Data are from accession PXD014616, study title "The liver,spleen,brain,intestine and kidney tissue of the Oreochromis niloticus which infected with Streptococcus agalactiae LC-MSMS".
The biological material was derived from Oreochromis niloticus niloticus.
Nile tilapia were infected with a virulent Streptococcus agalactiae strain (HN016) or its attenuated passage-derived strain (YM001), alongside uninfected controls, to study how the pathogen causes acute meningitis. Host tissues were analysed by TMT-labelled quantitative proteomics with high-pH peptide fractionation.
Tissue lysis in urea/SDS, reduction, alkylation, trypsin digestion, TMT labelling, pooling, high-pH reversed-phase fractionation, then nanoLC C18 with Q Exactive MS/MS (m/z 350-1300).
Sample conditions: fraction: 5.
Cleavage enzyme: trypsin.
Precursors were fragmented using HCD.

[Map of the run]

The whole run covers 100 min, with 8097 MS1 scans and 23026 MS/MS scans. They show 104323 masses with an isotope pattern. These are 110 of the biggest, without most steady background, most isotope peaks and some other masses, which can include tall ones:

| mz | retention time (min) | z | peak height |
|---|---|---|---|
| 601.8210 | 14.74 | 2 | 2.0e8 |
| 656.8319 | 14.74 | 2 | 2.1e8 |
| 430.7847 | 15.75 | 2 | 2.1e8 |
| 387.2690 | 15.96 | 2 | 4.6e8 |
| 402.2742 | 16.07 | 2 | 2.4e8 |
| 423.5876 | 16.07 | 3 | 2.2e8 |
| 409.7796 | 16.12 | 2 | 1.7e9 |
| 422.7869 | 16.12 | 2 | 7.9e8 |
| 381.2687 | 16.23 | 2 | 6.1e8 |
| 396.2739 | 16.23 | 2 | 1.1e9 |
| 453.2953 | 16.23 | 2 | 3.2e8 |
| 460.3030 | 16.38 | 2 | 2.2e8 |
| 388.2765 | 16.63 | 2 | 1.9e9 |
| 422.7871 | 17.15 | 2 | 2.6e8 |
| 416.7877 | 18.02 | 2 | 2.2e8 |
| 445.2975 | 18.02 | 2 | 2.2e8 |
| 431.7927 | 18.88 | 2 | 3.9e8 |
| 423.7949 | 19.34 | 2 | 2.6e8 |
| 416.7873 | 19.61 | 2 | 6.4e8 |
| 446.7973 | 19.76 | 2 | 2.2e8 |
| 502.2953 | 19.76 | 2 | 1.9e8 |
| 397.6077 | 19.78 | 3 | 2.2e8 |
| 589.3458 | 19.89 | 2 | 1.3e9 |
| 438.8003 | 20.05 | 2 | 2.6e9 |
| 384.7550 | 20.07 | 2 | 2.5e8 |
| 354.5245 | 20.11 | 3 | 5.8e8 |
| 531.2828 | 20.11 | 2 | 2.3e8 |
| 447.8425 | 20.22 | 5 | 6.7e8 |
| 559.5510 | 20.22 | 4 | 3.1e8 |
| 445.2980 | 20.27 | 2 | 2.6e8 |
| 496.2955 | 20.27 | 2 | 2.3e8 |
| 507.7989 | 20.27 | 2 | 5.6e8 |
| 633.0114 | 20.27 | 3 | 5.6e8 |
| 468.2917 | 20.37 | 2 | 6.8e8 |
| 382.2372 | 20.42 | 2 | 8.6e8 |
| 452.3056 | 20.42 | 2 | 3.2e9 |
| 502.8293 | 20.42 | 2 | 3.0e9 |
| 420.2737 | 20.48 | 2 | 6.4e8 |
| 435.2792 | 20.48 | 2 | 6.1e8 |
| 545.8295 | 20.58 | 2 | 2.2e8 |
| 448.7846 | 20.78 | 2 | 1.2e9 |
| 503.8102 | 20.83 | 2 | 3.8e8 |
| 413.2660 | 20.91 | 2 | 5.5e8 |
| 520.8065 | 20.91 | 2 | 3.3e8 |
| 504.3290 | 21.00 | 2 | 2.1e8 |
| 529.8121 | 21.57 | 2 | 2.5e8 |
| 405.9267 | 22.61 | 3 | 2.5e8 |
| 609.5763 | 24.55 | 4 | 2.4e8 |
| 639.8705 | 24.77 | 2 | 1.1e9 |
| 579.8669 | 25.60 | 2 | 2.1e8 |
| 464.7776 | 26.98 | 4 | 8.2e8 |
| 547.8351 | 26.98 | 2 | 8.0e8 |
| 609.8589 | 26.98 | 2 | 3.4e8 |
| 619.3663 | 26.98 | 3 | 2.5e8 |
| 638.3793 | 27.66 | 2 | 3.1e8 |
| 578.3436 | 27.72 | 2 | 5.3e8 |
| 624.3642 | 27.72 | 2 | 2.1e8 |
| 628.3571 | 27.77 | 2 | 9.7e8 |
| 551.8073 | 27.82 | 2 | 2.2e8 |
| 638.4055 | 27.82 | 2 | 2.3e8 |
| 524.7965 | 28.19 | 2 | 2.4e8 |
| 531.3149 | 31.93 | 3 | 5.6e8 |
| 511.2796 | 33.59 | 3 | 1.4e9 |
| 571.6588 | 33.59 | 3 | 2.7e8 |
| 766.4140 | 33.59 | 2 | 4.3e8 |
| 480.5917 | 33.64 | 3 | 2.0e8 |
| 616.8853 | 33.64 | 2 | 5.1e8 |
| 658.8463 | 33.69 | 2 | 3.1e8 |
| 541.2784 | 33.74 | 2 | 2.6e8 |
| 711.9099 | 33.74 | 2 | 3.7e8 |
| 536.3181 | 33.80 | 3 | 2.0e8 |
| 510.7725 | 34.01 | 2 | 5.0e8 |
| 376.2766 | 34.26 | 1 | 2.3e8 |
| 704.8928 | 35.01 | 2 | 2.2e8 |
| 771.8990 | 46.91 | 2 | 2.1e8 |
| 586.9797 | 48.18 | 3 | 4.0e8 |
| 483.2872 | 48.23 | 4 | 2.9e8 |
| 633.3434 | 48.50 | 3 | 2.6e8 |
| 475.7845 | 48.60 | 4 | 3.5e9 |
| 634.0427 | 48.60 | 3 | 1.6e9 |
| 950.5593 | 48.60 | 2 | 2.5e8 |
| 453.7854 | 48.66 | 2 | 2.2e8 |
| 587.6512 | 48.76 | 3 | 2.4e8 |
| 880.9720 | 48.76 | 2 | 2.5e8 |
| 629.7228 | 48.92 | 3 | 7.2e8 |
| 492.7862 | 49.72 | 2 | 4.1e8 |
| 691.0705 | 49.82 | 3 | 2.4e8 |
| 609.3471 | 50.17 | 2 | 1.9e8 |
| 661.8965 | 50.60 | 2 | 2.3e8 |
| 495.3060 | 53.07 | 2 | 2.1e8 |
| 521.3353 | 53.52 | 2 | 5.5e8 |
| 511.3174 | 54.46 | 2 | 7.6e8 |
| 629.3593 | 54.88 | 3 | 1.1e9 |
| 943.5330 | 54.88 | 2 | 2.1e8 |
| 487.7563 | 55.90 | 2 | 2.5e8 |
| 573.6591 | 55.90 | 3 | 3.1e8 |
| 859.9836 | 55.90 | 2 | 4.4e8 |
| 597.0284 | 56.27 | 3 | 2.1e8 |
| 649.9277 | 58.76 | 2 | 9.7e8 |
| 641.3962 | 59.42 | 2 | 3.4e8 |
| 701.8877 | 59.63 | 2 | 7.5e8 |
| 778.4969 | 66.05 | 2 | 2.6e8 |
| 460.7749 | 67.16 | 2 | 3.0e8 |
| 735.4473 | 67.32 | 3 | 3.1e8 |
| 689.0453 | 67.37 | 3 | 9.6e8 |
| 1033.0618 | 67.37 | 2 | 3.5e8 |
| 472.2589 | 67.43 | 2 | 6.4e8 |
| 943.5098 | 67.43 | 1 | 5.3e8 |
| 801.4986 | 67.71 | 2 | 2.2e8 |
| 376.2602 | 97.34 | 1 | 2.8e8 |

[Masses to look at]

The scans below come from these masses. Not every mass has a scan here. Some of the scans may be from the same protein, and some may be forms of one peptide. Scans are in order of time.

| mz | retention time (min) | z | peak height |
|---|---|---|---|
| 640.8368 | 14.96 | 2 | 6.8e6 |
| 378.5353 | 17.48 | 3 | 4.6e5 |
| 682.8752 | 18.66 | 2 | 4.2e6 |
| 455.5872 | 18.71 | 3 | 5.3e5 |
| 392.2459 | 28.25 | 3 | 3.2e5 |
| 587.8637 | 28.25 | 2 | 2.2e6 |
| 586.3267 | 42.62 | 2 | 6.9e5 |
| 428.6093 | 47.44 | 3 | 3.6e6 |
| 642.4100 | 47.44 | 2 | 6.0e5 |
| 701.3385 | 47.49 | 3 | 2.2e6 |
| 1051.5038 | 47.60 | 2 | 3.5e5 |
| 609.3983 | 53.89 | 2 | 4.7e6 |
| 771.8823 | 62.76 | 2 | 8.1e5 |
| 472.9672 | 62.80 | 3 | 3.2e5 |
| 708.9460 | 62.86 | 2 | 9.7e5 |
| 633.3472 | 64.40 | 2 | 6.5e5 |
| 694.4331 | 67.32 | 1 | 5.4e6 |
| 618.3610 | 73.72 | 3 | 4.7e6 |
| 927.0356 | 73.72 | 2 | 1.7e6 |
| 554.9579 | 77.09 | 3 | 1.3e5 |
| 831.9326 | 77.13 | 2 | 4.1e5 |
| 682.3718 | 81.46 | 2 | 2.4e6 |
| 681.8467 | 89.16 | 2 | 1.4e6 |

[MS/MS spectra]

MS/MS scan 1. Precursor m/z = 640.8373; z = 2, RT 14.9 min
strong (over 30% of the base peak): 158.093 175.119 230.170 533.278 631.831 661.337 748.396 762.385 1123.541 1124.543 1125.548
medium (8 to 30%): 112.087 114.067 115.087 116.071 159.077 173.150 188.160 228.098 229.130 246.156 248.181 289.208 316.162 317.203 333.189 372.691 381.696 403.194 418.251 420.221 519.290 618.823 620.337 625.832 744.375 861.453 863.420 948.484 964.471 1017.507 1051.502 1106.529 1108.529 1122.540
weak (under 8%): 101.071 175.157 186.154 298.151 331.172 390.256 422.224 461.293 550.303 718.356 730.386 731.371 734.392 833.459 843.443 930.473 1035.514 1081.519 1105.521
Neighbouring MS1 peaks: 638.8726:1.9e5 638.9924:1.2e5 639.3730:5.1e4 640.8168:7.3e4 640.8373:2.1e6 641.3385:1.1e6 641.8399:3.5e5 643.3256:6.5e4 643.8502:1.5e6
Interpretation: (+229.16)-STDQTVSSAR - 99%
Protein: Nuclear speckle splicing regulatory protein 1 (NSRP1, I3JDQ6)
Identified fragments:
101.071,imm. Q
112.087,imm. R-17
158.093,y1-17
159.077,int(SA)
175.119,y1
229.130,y2-17
230.170,intact tag
246.156,y2
289.208,a1
316.162,y3-17
317.203,b1
333.189,y3
390.256,a2
403.194,y4-17
418.251,b2
420.221,y4
519.290,y5
533.278,b3
620.337,y6
631.831,precursor-18^2
661.337,b4
730.386,y7-18
731.371,y7-17
734.392,a5
744.375,b5-18
748.396,y7
762.385,b5
833.459,a6
843.443,b6-18
861.453,b6
863.420,y8
930.473,b7-18
948.484,b7
964.471,y9
1017.507,b8-18
1035.514,b8

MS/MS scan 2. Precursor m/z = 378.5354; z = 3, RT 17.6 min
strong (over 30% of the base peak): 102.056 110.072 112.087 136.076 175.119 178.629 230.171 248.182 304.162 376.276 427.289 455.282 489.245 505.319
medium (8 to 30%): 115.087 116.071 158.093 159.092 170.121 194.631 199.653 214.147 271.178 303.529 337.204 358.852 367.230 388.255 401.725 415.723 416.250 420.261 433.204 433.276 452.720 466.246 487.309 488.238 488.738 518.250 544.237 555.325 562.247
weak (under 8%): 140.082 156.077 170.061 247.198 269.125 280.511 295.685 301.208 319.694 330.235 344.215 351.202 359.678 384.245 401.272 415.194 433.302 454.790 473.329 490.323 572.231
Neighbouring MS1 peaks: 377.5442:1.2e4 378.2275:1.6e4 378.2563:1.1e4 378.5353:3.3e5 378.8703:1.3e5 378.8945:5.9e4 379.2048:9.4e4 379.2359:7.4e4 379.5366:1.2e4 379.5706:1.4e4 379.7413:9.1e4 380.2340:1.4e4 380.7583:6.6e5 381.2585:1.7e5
Interpretation: no reliable match

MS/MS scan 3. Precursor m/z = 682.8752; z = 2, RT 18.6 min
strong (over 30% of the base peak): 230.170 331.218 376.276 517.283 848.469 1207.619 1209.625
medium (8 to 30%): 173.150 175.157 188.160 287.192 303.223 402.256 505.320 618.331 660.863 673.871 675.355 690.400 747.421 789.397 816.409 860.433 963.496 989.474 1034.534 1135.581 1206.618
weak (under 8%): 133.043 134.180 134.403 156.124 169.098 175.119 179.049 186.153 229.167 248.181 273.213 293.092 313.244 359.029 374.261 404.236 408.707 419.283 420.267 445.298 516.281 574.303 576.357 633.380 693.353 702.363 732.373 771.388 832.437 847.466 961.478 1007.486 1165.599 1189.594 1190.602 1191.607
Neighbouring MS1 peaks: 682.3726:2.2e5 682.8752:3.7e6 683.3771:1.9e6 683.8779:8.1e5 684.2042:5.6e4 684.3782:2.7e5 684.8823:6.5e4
Interpretation: (+229.16)-TADTGGGAEK(+229.16) - 99%
Protein: DNA helicase (XRCC6, A0A669C653)
Identified fragments:
230.170,intact tag
303.223,a1
331.218,b1
374.261,a2
376.276,y1
402.256,b2
505.320,y2
517.283,b3
576.357,y3
618.331,b4
633.380,y4
673.871,precursor-18^2
675.355,b5
690.400,y5
732.373,b6
747.421,y6
771.388,b7-18
789.397,b7
832.437,a8
848.469,y7
860.433,b8
961.478,a9
963.496,y8
989.474,b9
1034.534,y9

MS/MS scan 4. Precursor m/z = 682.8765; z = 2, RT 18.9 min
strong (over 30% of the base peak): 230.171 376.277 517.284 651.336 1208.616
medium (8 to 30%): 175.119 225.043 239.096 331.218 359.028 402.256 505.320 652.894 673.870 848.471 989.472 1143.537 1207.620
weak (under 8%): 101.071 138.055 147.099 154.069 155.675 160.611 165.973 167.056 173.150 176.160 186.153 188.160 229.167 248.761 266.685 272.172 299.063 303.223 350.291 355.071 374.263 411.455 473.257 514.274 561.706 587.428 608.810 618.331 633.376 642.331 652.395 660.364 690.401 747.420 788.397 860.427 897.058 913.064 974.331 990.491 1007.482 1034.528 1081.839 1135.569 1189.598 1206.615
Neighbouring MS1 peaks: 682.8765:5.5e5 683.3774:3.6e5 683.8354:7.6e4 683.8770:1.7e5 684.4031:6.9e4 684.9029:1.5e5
The same precursor as scan 3 and at about the same time. The peaks in common include that scan's b9, y1, y2, y4, y5, y6, y7 and y9.
Interpretation: (+229.16)-TADTGGGAEK(+229.16) - 99%
Protein: DNA helicase (XRCC6, A0A669C653)
Identified fragments:
230.171,intact tag
303.223,a1
331.218,b1
374.263,a2
376.277,y1
402.256,b2
505.320,y2
517.284,b3
618.331,b4
633.376,y4
673.870,precursor-18^2
690.401,y5
747.420,y6
848.471,y7
860.427,b8
989.472,b9
1034.528,y9

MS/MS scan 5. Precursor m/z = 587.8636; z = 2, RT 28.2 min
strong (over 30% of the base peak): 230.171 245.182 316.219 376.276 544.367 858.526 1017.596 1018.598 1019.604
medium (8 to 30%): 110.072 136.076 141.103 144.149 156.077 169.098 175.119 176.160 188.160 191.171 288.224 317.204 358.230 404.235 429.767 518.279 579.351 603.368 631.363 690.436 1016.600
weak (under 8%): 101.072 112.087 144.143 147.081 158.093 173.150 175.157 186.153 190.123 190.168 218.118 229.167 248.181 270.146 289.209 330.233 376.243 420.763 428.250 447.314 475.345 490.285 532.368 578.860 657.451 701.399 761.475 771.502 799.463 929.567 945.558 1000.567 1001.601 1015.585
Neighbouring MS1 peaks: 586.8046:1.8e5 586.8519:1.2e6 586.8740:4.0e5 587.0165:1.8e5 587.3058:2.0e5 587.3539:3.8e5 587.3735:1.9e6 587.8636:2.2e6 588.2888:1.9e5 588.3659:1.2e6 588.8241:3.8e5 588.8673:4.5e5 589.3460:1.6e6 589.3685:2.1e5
Interpretation: (+229.16)-SSNLPAK(+229.16) - 99%
Protein: Large ribosomal subunit protein eL33 (RPL35A, A0A669D2Q3)
Identified fragments:
230.171,intact tag
289.209,a1
317.204,b1
376.243,a2
376.276,y1
404.235,b2
420.763,y6-18^2
429.767,y6^2
447.314,y2
490.285,a3
518.279,b3
544.367,y3
578.860,precursor-18^2
579.351,precursor-17^2
603.368,a4
631.363,b4
657.451,y4
771.502,y5
858.526,y6

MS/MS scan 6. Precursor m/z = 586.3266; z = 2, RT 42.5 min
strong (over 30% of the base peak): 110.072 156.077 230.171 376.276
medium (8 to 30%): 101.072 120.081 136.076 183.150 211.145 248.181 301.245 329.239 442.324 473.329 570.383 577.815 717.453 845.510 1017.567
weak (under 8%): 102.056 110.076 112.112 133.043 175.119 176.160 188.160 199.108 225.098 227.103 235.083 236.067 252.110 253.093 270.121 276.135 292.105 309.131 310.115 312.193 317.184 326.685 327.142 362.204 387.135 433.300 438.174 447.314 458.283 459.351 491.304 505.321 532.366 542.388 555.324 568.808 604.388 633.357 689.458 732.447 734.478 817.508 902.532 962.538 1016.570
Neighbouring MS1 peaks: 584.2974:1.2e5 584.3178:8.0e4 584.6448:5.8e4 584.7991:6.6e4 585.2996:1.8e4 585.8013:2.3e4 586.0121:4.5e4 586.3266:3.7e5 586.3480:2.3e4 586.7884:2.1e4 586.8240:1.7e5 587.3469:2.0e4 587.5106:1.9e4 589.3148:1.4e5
Interpretation: (+229.16)-VIQFQGNH - 99%
Protein: Legumain (LGMN, I3KU82)
Identified fragments:
101.072,imm. Q
110.072,imm. H
120.081,imm. F
156.077,y1
230.171,intact tag
252.110,y2-18
253.093,y2-17
270.121,y2
276.135,int(QF)
301.245,a1
309.131,y3-18
310.115,y3-17
327.142,y3
329.239,b1
438.174,y4-17
442.324,b2
542.388,a3
570.383,b3
577.815,precursor-17^2
689.458,a4
717.453,b4
845.510,b5
902.532,b6
1016.570,b7

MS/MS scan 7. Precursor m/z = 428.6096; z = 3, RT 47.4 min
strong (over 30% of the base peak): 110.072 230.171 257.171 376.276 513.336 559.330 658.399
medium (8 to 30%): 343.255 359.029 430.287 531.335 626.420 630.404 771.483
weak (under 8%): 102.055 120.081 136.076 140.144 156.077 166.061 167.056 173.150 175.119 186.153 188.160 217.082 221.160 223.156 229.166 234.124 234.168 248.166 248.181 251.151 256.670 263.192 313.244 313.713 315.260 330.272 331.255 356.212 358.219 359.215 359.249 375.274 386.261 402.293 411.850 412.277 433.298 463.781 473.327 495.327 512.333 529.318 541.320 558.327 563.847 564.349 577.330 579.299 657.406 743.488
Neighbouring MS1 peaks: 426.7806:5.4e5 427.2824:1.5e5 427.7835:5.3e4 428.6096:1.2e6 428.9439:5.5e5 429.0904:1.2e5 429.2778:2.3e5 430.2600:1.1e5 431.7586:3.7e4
Interpretation: (+229.16)-LSEVLHK(+229.16) - 99%
Protein: Serpin peptidase inhibitor, clade A (alpha-1 antiproteinase, antitrypsin), member 10b (serpina10b, I3KW84)
Identified fragments:
102.055,imm. E
110.072,imm. H
217.082,int(SE)
223.156,int(LH-28)
230.171,intact tag
251.151,int(LH)
257.171,y2^2
313.713,y3^2
315.260,a1
343.255,b1
359.249,y1-17
376.276,y1
402.293,a2
412.277,b2-18
430.287,b2
495.327,y2-18
513.336,y2
531.335,a3
541.320,b3-18
559.330,b3
626.420,y3
630.404,a4
658.399,b4
743.488,a5
771.483,b5

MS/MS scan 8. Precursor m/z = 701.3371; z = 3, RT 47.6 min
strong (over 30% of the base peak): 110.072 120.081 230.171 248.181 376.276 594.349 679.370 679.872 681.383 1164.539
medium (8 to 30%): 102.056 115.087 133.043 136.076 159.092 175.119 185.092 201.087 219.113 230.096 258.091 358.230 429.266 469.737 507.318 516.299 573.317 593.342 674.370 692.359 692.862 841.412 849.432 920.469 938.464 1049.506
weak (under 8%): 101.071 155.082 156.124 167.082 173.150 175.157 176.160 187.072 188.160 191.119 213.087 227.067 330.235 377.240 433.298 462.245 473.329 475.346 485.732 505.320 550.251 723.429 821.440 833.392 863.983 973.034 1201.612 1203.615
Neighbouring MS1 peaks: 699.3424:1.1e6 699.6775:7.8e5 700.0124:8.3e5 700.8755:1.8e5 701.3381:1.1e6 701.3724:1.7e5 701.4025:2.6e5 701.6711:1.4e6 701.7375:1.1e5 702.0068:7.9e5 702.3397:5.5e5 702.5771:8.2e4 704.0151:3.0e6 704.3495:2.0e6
Interpretation: (+229.16)-QASGEFAEDPC(+57.02)SSMK(+229.16) - 99%
Protein: Catenin alpha-1 (ctnna1, I3KMH7)
Identified fragments:
101.071,imm. Q
102.056,imm. E
120.081,imm. F
133.043,imm. C(cam)
230.171,intact tag
330.235,a1
358.230,b1
376.276,y1
429.266,b2
469.737,y6^2
507.318,y2
516.299,b3
573.317,b4
594.349,y3
681.383,y4
821.440,a6
841.412,y5
849.432,b6
920.469,b7
938.464,y6
1049.506,b8
1164.539,b9

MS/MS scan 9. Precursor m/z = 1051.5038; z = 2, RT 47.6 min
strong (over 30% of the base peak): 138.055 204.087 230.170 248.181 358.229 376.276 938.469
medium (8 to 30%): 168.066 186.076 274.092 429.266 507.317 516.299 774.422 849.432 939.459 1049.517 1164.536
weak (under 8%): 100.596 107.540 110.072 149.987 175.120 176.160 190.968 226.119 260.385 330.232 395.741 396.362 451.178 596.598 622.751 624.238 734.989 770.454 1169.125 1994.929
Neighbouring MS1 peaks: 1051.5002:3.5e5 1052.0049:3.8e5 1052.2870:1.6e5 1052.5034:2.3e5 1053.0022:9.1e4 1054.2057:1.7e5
The same neutral mass as scan 8, in a different charge state and at about the same time. Shared peaks include that scan's b2, b3, b6, b8, b9, y1, y2 and y6.
Interpretation: (+229.16)-QASGEFAEDPC(+57.02)SSMK(+229.16) - 99%
Protein: Catenin alpha-1 (ctnna1, I3KMH7)
Identified fragments:
230.170,intact tag
330.232,a1
358.229,b1
376.276,y1
429.266,b2
507.317,y2
516.299,b3
849.432,b6
938.469,y6
1049.517,b8
1164.536,b9

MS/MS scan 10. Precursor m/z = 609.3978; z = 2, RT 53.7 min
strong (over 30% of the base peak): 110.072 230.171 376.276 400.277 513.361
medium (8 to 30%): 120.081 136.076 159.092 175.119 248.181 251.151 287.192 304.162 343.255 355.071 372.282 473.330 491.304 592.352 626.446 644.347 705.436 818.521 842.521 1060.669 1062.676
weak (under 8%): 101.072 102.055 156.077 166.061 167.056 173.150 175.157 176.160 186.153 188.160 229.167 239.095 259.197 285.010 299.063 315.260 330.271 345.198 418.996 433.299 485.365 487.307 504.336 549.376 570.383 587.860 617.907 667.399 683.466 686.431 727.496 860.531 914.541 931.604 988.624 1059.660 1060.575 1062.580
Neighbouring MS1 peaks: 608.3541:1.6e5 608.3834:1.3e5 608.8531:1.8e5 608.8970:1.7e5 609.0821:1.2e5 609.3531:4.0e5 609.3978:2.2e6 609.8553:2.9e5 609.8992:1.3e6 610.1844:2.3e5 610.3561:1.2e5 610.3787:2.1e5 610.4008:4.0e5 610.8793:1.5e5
Interpretation: (+229.16)-GLLITDK(+229.16) - 99%
Protein: Myosin IG (MYO1G, A0A669DJN1)
Identified fragments:
230.171,intact tag
259.197,a1
287.192,b1
372.282,a2
376.276,y1
400.277,b2
485.365,a3
491.304,y2
513.361,b3
592.352,y3
626.446,b4
705.436,y4
727.496,b5
818.521,y5
842.521,b6
931.604,y6

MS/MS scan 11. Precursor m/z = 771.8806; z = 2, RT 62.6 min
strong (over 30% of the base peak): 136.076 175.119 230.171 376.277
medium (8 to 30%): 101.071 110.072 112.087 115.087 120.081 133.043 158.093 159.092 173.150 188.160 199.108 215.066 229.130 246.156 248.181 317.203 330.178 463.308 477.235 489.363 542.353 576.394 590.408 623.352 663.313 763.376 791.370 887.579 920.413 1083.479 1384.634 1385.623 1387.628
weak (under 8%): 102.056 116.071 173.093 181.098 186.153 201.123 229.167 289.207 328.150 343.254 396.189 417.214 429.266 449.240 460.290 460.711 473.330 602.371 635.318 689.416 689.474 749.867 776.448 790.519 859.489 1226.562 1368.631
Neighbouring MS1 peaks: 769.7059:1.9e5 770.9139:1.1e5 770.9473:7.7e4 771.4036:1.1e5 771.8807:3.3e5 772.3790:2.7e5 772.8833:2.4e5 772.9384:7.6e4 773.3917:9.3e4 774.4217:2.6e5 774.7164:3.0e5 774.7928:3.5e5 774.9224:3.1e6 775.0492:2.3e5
Interpretation: (+229.16)-SC(+57.02)WQEYLTAR - 99%
Protein: Cullin 7 (CUL9, A0A669CRV8)
Identified fragments:
101.071,imm. Q
102.056,imm. E
112.087,imm. R-17
133.043,imm. C(cam)
136.076,imm. Y
158.093,y1-17
159.092,imm. W
175.119,y1
229.130,y2-17
230.171,intact tag
246.156,y2
289.207,a1
317.203,b1
330.178,y3-17
449.240,a2
460.290,y4
477.235,b2
623.352,y5
635.318,a3
663.313,b3
763.376,precursor-17^2
791.370,b4
920.413,b5
1083.479,b6
1226.562,y9

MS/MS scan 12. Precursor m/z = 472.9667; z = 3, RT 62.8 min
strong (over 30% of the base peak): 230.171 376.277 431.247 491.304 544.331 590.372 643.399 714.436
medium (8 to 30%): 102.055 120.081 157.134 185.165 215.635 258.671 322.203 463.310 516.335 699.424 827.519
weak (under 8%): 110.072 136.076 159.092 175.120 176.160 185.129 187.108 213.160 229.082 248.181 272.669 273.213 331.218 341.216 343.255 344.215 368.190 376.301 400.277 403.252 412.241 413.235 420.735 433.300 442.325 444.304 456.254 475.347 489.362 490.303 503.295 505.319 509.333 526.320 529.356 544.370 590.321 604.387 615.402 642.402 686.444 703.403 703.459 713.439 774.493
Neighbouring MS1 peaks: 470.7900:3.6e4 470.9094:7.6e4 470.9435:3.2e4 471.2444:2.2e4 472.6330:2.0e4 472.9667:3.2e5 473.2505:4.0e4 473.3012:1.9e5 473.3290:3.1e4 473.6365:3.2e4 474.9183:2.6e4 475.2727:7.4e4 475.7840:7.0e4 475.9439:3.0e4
Interpretation: (+229.16)-NSIVALVDK(+229.16) - 99%
Protein: Myosin IG (MYO1G, A0A669DJN1)
Identified fragments:
157.134,int(AL-28)
185.129,int(AL)
185.165,int(IV-28)
213.160,int(IV)
230.171,intact tag
344.215,b1
376.277,y1
403.252,a2
413.235,b2-18
431.247,b2
491.304,y2
516.335,a3
526.320,b3-18
544.331,b3
590.372,y3
615.402,a4
643.399,b4
686.444,a5
703.459,y4
714.436,b5
774.493,y5
827.519,b6

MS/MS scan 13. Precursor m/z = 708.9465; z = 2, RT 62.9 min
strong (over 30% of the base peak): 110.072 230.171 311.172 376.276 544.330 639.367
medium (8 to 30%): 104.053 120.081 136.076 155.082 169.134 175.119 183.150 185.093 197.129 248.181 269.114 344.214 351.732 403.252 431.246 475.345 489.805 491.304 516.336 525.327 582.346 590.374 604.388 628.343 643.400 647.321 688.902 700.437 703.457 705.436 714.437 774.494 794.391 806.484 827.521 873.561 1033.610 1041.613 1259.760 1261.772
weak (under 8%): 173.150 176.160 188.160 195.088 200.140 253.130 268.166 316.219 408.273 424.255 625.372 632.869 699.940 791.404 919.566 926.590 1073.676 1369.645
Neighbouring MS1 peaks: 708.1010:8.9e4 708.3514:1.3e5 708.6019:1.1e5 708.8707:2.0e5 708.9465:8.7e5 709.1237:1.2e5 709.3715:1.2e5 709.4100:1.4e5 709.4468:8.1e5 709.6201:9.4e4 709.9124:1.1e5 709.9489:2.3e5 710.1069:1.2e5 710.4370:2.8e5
Same neutral mass as scan 12, in a different charge state and at about the same time. Recurring here: that scan's b4, b5, b6, y1, y2, y3, y4 and y5.
Interpretation: (+229.16)-NSIVALVDK(+229.16) - 99%
Protein: Myosin IG (MYO1G, A0A669DJN1)
Identified fragments:
230.171,intact tag
316.219,a1
344.214,b1
376.276,y1
403.252,a2
431.246,b2
491.304,y2
516.336,a3
544.330,b3
590.374,y3
643.400,b4
699.940,precursor-18^2
700.437,precursor-17^2
703.457,y4
714.437,b5
774.494,y5
827.521,b6
873.561,y6
926.590,b7
1041.613,b8
1073.676,y8

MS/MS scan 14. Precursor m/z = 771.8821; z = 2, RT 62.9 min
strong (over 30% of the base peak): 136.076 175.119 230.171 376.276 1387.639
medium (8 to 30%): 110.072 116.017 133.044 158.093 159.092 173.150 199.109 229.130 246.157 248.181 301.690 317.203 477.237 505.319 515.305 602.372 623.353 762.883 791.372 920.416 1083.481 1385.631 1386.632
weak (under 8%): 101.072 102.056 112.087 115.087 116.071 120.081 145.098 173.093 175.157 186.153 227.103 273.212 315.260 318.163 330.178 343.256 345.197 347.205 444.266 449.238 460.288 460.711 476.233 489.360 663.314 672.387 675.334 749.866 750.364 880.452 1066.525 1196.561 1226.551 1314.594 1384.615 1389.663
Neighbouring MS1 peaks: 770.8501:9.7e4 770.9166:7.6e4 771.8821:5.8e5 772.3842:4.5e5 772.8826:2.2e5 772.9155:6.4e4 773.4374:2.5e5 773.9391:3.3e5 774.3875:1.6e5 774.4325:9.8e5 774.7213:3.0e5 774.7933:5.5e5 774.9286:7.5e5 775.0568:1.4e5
The same precursor as scan 11 and at about the same time. Shared peaks include that scan's b3, b4, b5, b6, y1, y2, y4 and y5.
Interpretation: (+229.16)-SC(+57.02)WQEYLTAR - 99%
Protein: Cullin 7 (CUL9, A0A669CRV8)
Identified fragments:
101.072,imm. Q
102.056,imm. E
112.087,imm. R-17
133.044,imm. C(cam)
136.076,imm. Y
158.093,y1-17
159.092,imm. W
175.119,y1
229.130,y2-17
230.171,intact tag
246.157,y2
317.203,b1
330.178,y3-17
347.205,y3
449.238,a2
460.288,y4
477.237,b2
623.353,y5
663.314,b3
762.883,precursor-18^2
791.372,b4
880.452,y7
920.416,b5
1066.525,y8
1083.481,b6
1196.561,b7

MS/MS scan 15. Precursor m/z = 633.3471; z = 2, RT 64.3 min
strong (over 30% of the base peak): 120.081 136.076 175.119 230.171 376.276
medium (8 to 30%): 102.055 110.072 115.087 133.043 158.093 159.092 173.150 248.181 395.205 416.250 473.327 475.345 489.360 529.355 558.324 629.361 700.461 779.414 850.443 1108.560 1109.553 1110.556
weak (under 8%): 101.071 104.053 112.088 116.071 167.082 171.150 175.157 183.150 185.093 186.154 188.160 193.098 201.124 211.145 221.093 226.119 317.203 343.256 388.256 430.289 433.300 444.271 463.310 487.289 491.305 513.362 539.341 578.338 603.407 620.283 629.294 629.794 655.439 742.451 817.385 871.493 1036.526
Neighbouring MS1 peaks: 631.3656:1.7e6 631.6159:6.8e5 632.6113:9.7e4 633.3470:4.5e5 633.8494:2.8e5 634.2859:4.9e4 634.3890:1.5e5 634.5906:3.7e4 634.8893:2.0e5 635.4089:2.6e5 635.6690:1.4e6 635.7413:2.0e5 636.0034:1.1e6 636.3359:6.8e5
Interpretation: (+229.16)-WAAALEGYR - 99%
Protein: GA-binding protein alpha chain (GABPA, I3KA36)
Identified fragments:
102.055,imm. E
112.088,imm. R-17
136.076,imm. Y
158.093,y1-17
159.092,imm. W
175.119,y1
230.171,intact tag
388.256,a1
395.205,y3
416.250,b1
487.289,b2
558.324,b3
629.361,b4
742.451,b5
779.414,y7
850.443,y8
871.493,b6

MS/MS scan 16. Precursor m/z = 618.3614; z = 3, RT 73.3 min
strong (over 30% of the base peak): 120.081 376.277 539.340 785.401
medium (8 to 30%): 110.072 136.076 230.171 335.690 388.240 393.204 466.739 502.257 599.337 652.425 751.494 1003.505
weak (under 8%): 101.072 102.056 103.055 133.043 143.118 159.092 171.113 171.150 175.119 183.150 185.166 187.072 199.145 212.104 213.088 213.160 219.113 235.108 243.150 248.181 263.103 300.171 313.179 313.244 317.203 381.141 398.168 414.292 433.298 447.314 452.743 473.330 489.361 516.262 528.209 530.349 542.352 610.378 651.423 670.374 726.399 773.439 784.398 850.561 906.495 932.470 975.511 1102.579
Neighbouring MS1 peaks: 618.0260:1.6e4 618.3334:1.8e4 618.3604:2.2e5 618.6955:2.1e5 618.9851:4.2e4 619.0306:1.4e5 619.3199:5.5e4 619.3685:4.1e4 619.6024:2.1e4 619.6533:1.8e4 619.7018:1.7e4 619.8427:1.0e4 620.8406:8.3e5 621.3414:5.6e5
Interpretation: (+229.16)-SAPNADFAVVLYK(+229.16) - 99%
Protein: Alpha-1-antitrypsin homolog (LOC100706723, I3IY14)
Identified fragments:
120.081,imm. F
136.076,imm. Y
143.118,int(AV-28)
171.113,int(AV)
171.150,int(VV-28)
185.166,int(VL-28)
187.072,int(AD)
199.145,int(VV)
212.104,int(PN)
213.160,int(VL)
219.113,int(FA)
230.171,intact tag
235.108,int(DF-28)
263.103,int(DF)
317.203,b1
376.277,y1
388.240,b2
398.168,int(PNAD)
539.340,y2
599.337,b4
652.425,y3
670.374,b5
751.494,y4
785.401,b6
850.561,y5
932.470,b7
975.511,a8
1003.505,b8
1102.579,b9

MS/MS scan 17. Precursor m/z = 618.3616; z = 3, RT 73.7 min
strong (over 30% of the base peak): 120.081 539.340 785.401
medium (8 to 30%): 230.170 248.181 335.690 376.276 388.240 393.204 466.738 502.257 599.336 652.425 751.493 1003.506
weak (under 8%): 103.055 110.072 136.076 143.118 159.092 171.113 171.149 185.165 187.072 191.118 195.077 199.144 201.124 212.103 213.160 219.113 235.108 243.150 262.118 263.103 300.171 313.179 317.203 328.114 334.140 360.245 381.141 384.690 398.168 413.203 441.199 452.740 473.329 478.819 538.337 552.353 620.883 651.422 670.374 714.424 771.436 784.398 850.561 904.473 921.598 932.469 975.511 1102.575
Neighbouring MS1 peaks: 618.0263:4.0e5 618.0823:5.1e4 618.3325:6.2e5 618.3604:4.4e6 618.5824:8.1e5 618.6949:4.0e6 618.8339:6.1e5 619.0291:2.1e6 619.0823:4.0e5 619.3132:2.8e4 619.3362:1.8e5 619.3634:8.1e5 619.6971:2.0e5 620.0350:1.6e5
The same precursor as scan 16 and at about the same time. The peaks in common include that scan's b7, b8, b9, y1, y2, y3, y4 and y5.
Interpretation: (+229.16)-SAPNADFAVVLYK(+229.16) - 99%
Protein: Alpha-1-antitrypsin homolog (LOC100706723, I3IY14)
Identified fragments:
120.081,imm. F
136.076,imm. Y
143.118,int(AV-28)
171.113,int(AV)
171.149,int(VV-28)
185.165,int(VL-28)
187.072,int(AD)
191.118,int(FA-28)
199.144,int(VV)
212.103,int(PN)
213.160,int(VL)
219.113,int(FA)
230.170,intact tag
235.108,int(DF-28)
263.103,int(DF)
317.203,b1
334.140,int(ADF)
360.245,a2
376.276,y1
388.240,b2
398.168,int(PNAD)
539.340,y2
599.336,b4
652.425,y3
670.374,b5
751.493,y4
785.401,b6
850.561,y5
904.473,a7
921.598,y6
932.469,b7
975.511,a8
1003.506,b8
1102.575,b9

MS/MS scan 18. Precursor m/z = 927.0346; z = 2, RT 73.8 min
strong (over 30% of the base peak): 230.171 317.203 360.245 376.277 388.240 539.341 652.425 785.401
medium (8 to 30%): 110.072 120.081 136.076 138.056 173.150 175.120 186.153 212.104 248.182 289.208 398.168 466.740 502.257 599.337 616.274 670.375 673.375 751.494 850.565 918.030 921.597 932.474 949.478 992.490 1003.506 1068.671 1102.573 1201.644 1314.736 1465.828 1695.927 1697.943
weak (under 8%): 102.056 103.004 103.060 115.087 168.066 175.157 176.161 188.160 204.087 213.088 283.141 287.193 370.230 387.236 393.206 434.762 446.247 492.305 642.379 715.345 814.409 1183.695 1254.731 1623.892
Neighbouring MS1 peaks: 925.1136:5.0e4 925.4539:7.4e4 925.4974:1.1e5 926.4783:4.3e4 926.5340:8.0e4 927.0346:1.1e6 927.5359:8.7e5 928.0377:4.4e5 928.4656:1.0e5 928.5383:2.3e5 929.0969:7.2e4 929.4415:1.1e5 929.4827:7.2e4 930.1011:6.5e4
Same neutral mass as scan 16, in a different charge state and at about the same time. Recurring here: scan 16's b7, b8, b9, y1, y2, y3, y4 and y5.
Interpretation: (+229.16)-SAPNADFAVVLYK(+229.16) - 99%
Protein: Alpha-1-antitrypsin homolog (LOC100706723, I3IY14)
Identified fragments:
120.081,imm. F
136.076,imm. Y
212.104,int(PN)
230.171,intact tag
283.141,int(APN)
289.208,a1
317.203,b1
360.245,a2
370.230,b2-18
376.277,y1
388.240,b2
398.168,int(PNAD)
539.341,y2
599.337,b4
616.274,int(PNADFA)
642.379,a5
652.425,y3
670.375,b5
751.494,y4
785.401,b6
850.565,y5
918.030,precursor-18^2
921.597,y6
932.474,b7
1003.506,b8
1068.671,y7
1102.573,b9
1183.695,y8
1201.644,b10
1254.731,y9
1314.736,b11
1465.828,y11

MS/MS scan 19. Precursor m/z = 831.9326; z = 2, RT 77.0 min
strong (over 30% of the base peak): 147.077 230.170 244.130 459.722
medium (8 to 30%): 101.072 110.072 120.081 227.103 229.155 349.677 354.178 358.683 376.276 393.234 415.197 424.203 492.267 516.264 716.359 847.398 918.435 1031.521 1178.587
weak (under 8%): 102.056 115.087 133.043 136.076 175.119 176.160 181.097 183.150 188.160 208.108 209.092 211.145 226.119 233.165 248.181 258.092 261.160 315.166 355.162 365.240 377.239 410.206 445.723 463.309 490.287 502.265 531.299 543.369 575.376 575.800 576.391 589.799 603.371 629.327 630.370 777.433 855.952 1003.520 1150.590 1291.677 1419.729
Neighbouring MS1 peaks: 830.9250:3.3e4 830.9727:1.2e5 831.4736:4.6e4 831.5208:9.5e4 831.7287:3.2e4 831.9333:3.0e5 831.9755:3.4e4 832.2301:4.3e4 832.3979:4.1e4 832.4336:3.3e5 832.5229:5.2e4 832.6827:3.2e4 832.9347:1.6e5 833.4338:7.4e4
Interpretation: (+229.16)-FDHSMALFIQPQ - 99%
Protein: Serpin peptidase inhibitor, clade A (alpha-1 antiproteinase, antitrypsin), member 10b (serpina10b, I3KW84)
Identified fragments:
101.072,imm. Q
110.072,imm. H
120.081,imm. F
147.077,y1
226.119,y2-18
227.103,y2-17
230.170,intact tag
233.165,int(LF-28)
244.130,y2
261.160,int(LF)
354.178,y3-18
355.162,y3-17
377.239,b1
459.722,b6^2
492.267,b2
516.264,b7^2
589.799,b8^2
629.327,b3
716.359,b4
847.398,b5
918.435,b6
1003.520,a7
1031.521,b7
1150.590,a8
1178.587,b8
1291.677,b9
1419.729,b10

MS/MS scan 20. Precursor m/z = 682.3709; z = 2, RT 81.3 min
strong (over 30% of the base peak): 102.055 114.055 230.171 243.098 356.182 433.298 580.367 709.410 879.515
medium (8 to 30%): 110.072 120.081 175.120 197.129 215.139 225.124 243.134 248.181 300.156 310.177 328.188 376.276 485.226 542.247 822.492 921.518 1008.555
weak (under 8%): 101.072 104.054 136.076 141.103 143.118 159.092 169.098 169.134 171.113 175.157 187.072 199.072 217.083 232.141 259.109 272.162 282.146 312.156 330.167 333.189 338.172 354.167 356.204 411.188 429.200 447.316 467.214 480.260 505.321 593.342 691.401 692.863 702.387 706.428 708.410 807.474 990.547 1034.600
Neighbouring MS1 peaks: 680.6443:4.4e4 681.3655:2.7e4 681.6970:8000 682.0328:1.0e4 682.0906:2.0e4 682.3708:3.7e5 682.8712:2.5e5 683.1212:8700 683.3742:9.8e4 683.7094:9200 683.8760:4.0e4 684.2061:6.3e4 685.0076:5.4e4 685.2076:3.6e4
Interpretation: (+42.01)-AELEGLEFGK(+229.16) - 99%
Protein: Myosin IG (MYO1G, A0A669DJN1)
Identified fragments:
102.055,imm. E
114.055,b1
120.081,imm. F
143.118,int(GL-28)
171.113,int(GL)
187.072,int(EG)
215.139,int(EL-28)
225.124,int(EL-18)
230.171,intact tag
243.098,b2
243.134,int(EL)
282.146,int(LEG-18)
300.156,int(LEG)
328.188,a3
338.172,b3-18
356.182,b3
376.276,y1
429.200,int(ELEG)
433.298,y2
467.214,b4-18
485.226,b4
542.247,b5
580.367,y3
691.401,y4-18
709.410,y4
822.492,y5
879.515,y6
990.547,y7-18
1008.555,y7

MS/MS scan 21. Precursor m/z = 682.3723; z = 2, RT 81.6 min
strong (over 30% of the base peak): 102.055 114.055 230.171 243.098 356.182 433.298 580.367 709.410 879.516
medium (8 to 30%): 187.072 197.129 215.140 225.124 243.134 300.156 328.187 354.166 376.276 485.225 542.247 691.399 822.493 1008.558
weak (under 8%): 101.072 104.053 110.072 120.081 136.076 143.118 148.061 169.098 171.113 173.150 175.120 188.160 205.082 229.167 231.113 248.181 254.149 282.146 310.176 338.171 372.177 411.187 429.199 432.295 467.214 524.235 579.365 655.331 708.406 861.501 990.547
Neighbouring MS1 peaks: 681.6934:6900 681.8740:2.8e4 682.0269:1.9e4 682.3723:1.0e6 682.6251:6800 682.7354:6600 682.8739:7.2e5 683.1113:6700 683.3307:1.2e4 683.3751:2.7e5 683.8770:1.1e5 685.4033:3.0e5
The same precursor as scan 20 and at about the same time. The peaks in common include scan 20's b5, y1, y2, y3, y4, y5, y6 and y7.
Interpretation: (+42.01)-AELEGLEFGK(+229.16) - 99%
Protein: Myosin IG (MYO1G, A0A669DJN1)
Identified fragments:
102.055,imm. E
114.055,b1
120.081,imm. F
143.118,int(GL-28)
171.113,int(GL)
187.072,int(EG)
215.140,int(EL-28)
225.124,int(EL-18)
230.171,intact tag
243.098,b2
243.134,int(EL)
282.146,int(LEG-18)
300.156,int(LEG)
328.187,a3
338.171,b3-18
354.166,int(ELE-18)
356.182,b3
372.177,int(ELE)
376.276,y1
429.199,int(ELEG)
433.298,y2
467.214,b4-18
485.225,b4
524.235,b5-18
542.247,b5
580.367,y3
655.331,b6
691.399,y4-18
709.410,y4
822.493,y5
861.501,y6-18
879.516,y6
990.547,y7-18
1008.558,y7

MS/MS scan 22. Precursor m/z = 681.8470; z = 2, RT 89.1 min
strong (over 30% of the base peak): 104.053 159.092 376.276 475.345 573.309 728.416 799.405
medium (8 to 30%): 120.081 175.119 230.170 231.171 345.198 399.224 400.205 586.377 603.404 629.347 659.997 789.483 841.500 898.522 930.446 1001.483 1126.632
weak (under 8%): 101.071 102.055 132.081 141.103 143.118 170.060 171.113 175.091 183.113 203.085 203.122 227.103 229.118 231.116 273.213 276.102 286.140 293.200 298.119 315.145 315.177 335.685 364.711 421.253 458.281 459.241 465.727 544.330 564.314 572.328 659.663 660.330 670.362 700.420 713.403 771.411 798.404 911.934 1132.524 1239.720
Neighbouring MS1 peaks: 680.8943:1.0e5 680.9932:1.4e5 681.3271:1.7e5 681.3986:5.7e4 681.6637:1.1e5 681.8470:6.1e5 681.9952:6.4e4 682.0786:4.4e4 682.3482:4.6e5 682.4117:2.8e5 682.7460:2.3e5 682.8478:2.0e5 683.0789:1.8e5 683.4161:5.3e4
Interpretation: (+229.16)-DLDPEMAMVL - 99%
Protein: Alpha-1-antitrypsin homolog (LOC100706723, I3IY14)
Identified fragments:
102.055,imm. E
104.053,imm. M
230.170,intact tag
231.171,y2
345.198,b1
458.281,b2
573.309,b3
670.362,b4
771.411,a5
799.405,b5
930.446,b6
1001.483,b7
1132.524,b8

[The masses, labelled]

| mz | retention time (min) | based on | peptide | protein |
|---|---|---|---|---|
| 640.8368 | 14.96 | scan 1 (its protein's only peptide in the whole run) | (+229.16)-STDQTVSSAR | NSRP1 (rests on one peptide) |
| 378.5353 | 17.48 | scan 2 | not assigned | - |
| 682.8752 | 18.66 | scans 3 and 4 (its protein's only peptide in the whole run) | (+229.16)-TADTGGGAEK(+229.16) | XRCC6 (rests on one peptide) |
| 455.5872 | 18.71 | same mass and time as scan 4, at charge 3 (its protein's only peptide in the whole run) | (+229.16)-TADTGGGAEK(+229.16) | XRCC6 (rests on one peptide) |
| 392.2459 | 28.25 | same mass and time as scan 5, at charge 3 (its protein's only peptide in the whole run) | (+229.16)-SSNLPAK(+229.16) | RPL35A (rests on one peptide) |
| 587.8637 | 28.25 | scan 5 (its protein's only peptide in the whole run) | (+229.16)-SSNLPAK(+229.16) | RPL35A (rests on one peptide) |
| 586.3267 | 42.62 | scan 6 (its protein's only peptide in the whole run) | (+229.16)-VIQFQGNH | LGMN (rests on one peptide) |
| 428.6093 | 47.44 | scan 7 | (+229.16)-LSEVLHK(+229.16) | serpina10b |
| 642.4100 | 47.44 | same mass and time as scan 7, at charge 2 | (+229.16)-LSEVLHK(+229.16) | serpina10b |
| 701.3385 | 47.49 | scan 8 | (+229.16)-QASGEFAEDPC(+57.02)SSMK(+229.16) | ctnna1 |
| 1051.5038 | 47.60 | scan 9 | (+229.16)-QASGEFAEDPC(+57.02)SSMK(+229.16) | ctnna1 |
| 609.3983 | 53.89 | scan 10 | (+229.16)-GLLITDK(+229.16) | MYO1G |
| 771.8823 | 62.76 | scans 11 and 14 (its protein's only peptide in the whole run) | (+229.16)-SC(+57.02)WQEYLTAR | CUL9 (rests on one peptide) |
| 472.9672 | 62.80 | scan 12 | (+229.16)-NSIVALVDK(+229.16) | MYO1G |
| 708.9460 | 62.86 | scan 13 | (+229.16)-NSIVALVDK(+229.16) | MYO1G |
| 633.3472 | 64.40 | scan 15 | (+229.16)-WAAALEGYR | GABPA |
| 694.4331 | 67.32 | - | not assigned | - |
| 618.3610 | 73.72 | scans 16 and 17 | (+229.16)-SAPNADFAVVLYK(+229.16) | Alpha-1-antitrypsin homolog (I3IY14) |
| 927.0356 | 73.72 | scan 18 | (+229.16)-SAPNADFAVVLYK(+229.16) | Alpha-1-antitrypsin homolog (I3IY14) |
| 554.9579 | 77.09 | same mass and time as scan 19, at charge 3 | (+229.16)-FDHSMALFIQPQ | serpina10b |
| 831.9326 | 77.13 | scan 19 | (+229.16)-FDHSMALFIQPQ | serpina10b |
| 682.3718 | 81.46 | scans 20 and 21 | (+42.01)-AELEGLEFGK(+229.16) | MYO1G |
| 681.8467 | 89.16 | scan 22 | (+229.16)-DLDPEMAMVL | Alpha-1-antitrypsin homolog (I3IY14) |

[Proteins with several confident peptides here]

- Scans 7 and 19: 2 peptides of Serpin peptidase inhibitor, clade A (alpha-1 antiproteinase, antitrypsin), member 10b (serpina10b, I3KW84). These scans cover residues 121-132 and 339-345 of its 404 residues.
- Scans 10, 12, 13, 20 and 21: 3 peptides of Myosin IG (MYO1G, A0A669DJN1). These scans cover residues 2-11, 571-579 and 877-883 of its 1010 residues.
- Scans 16, 17, 18 and 22: 2 peptides of Alpha-1-antitrypsin homolog (LOC100706723, I3IY14). These scans cover residues 42-54 and 189-198 of its 407 residues.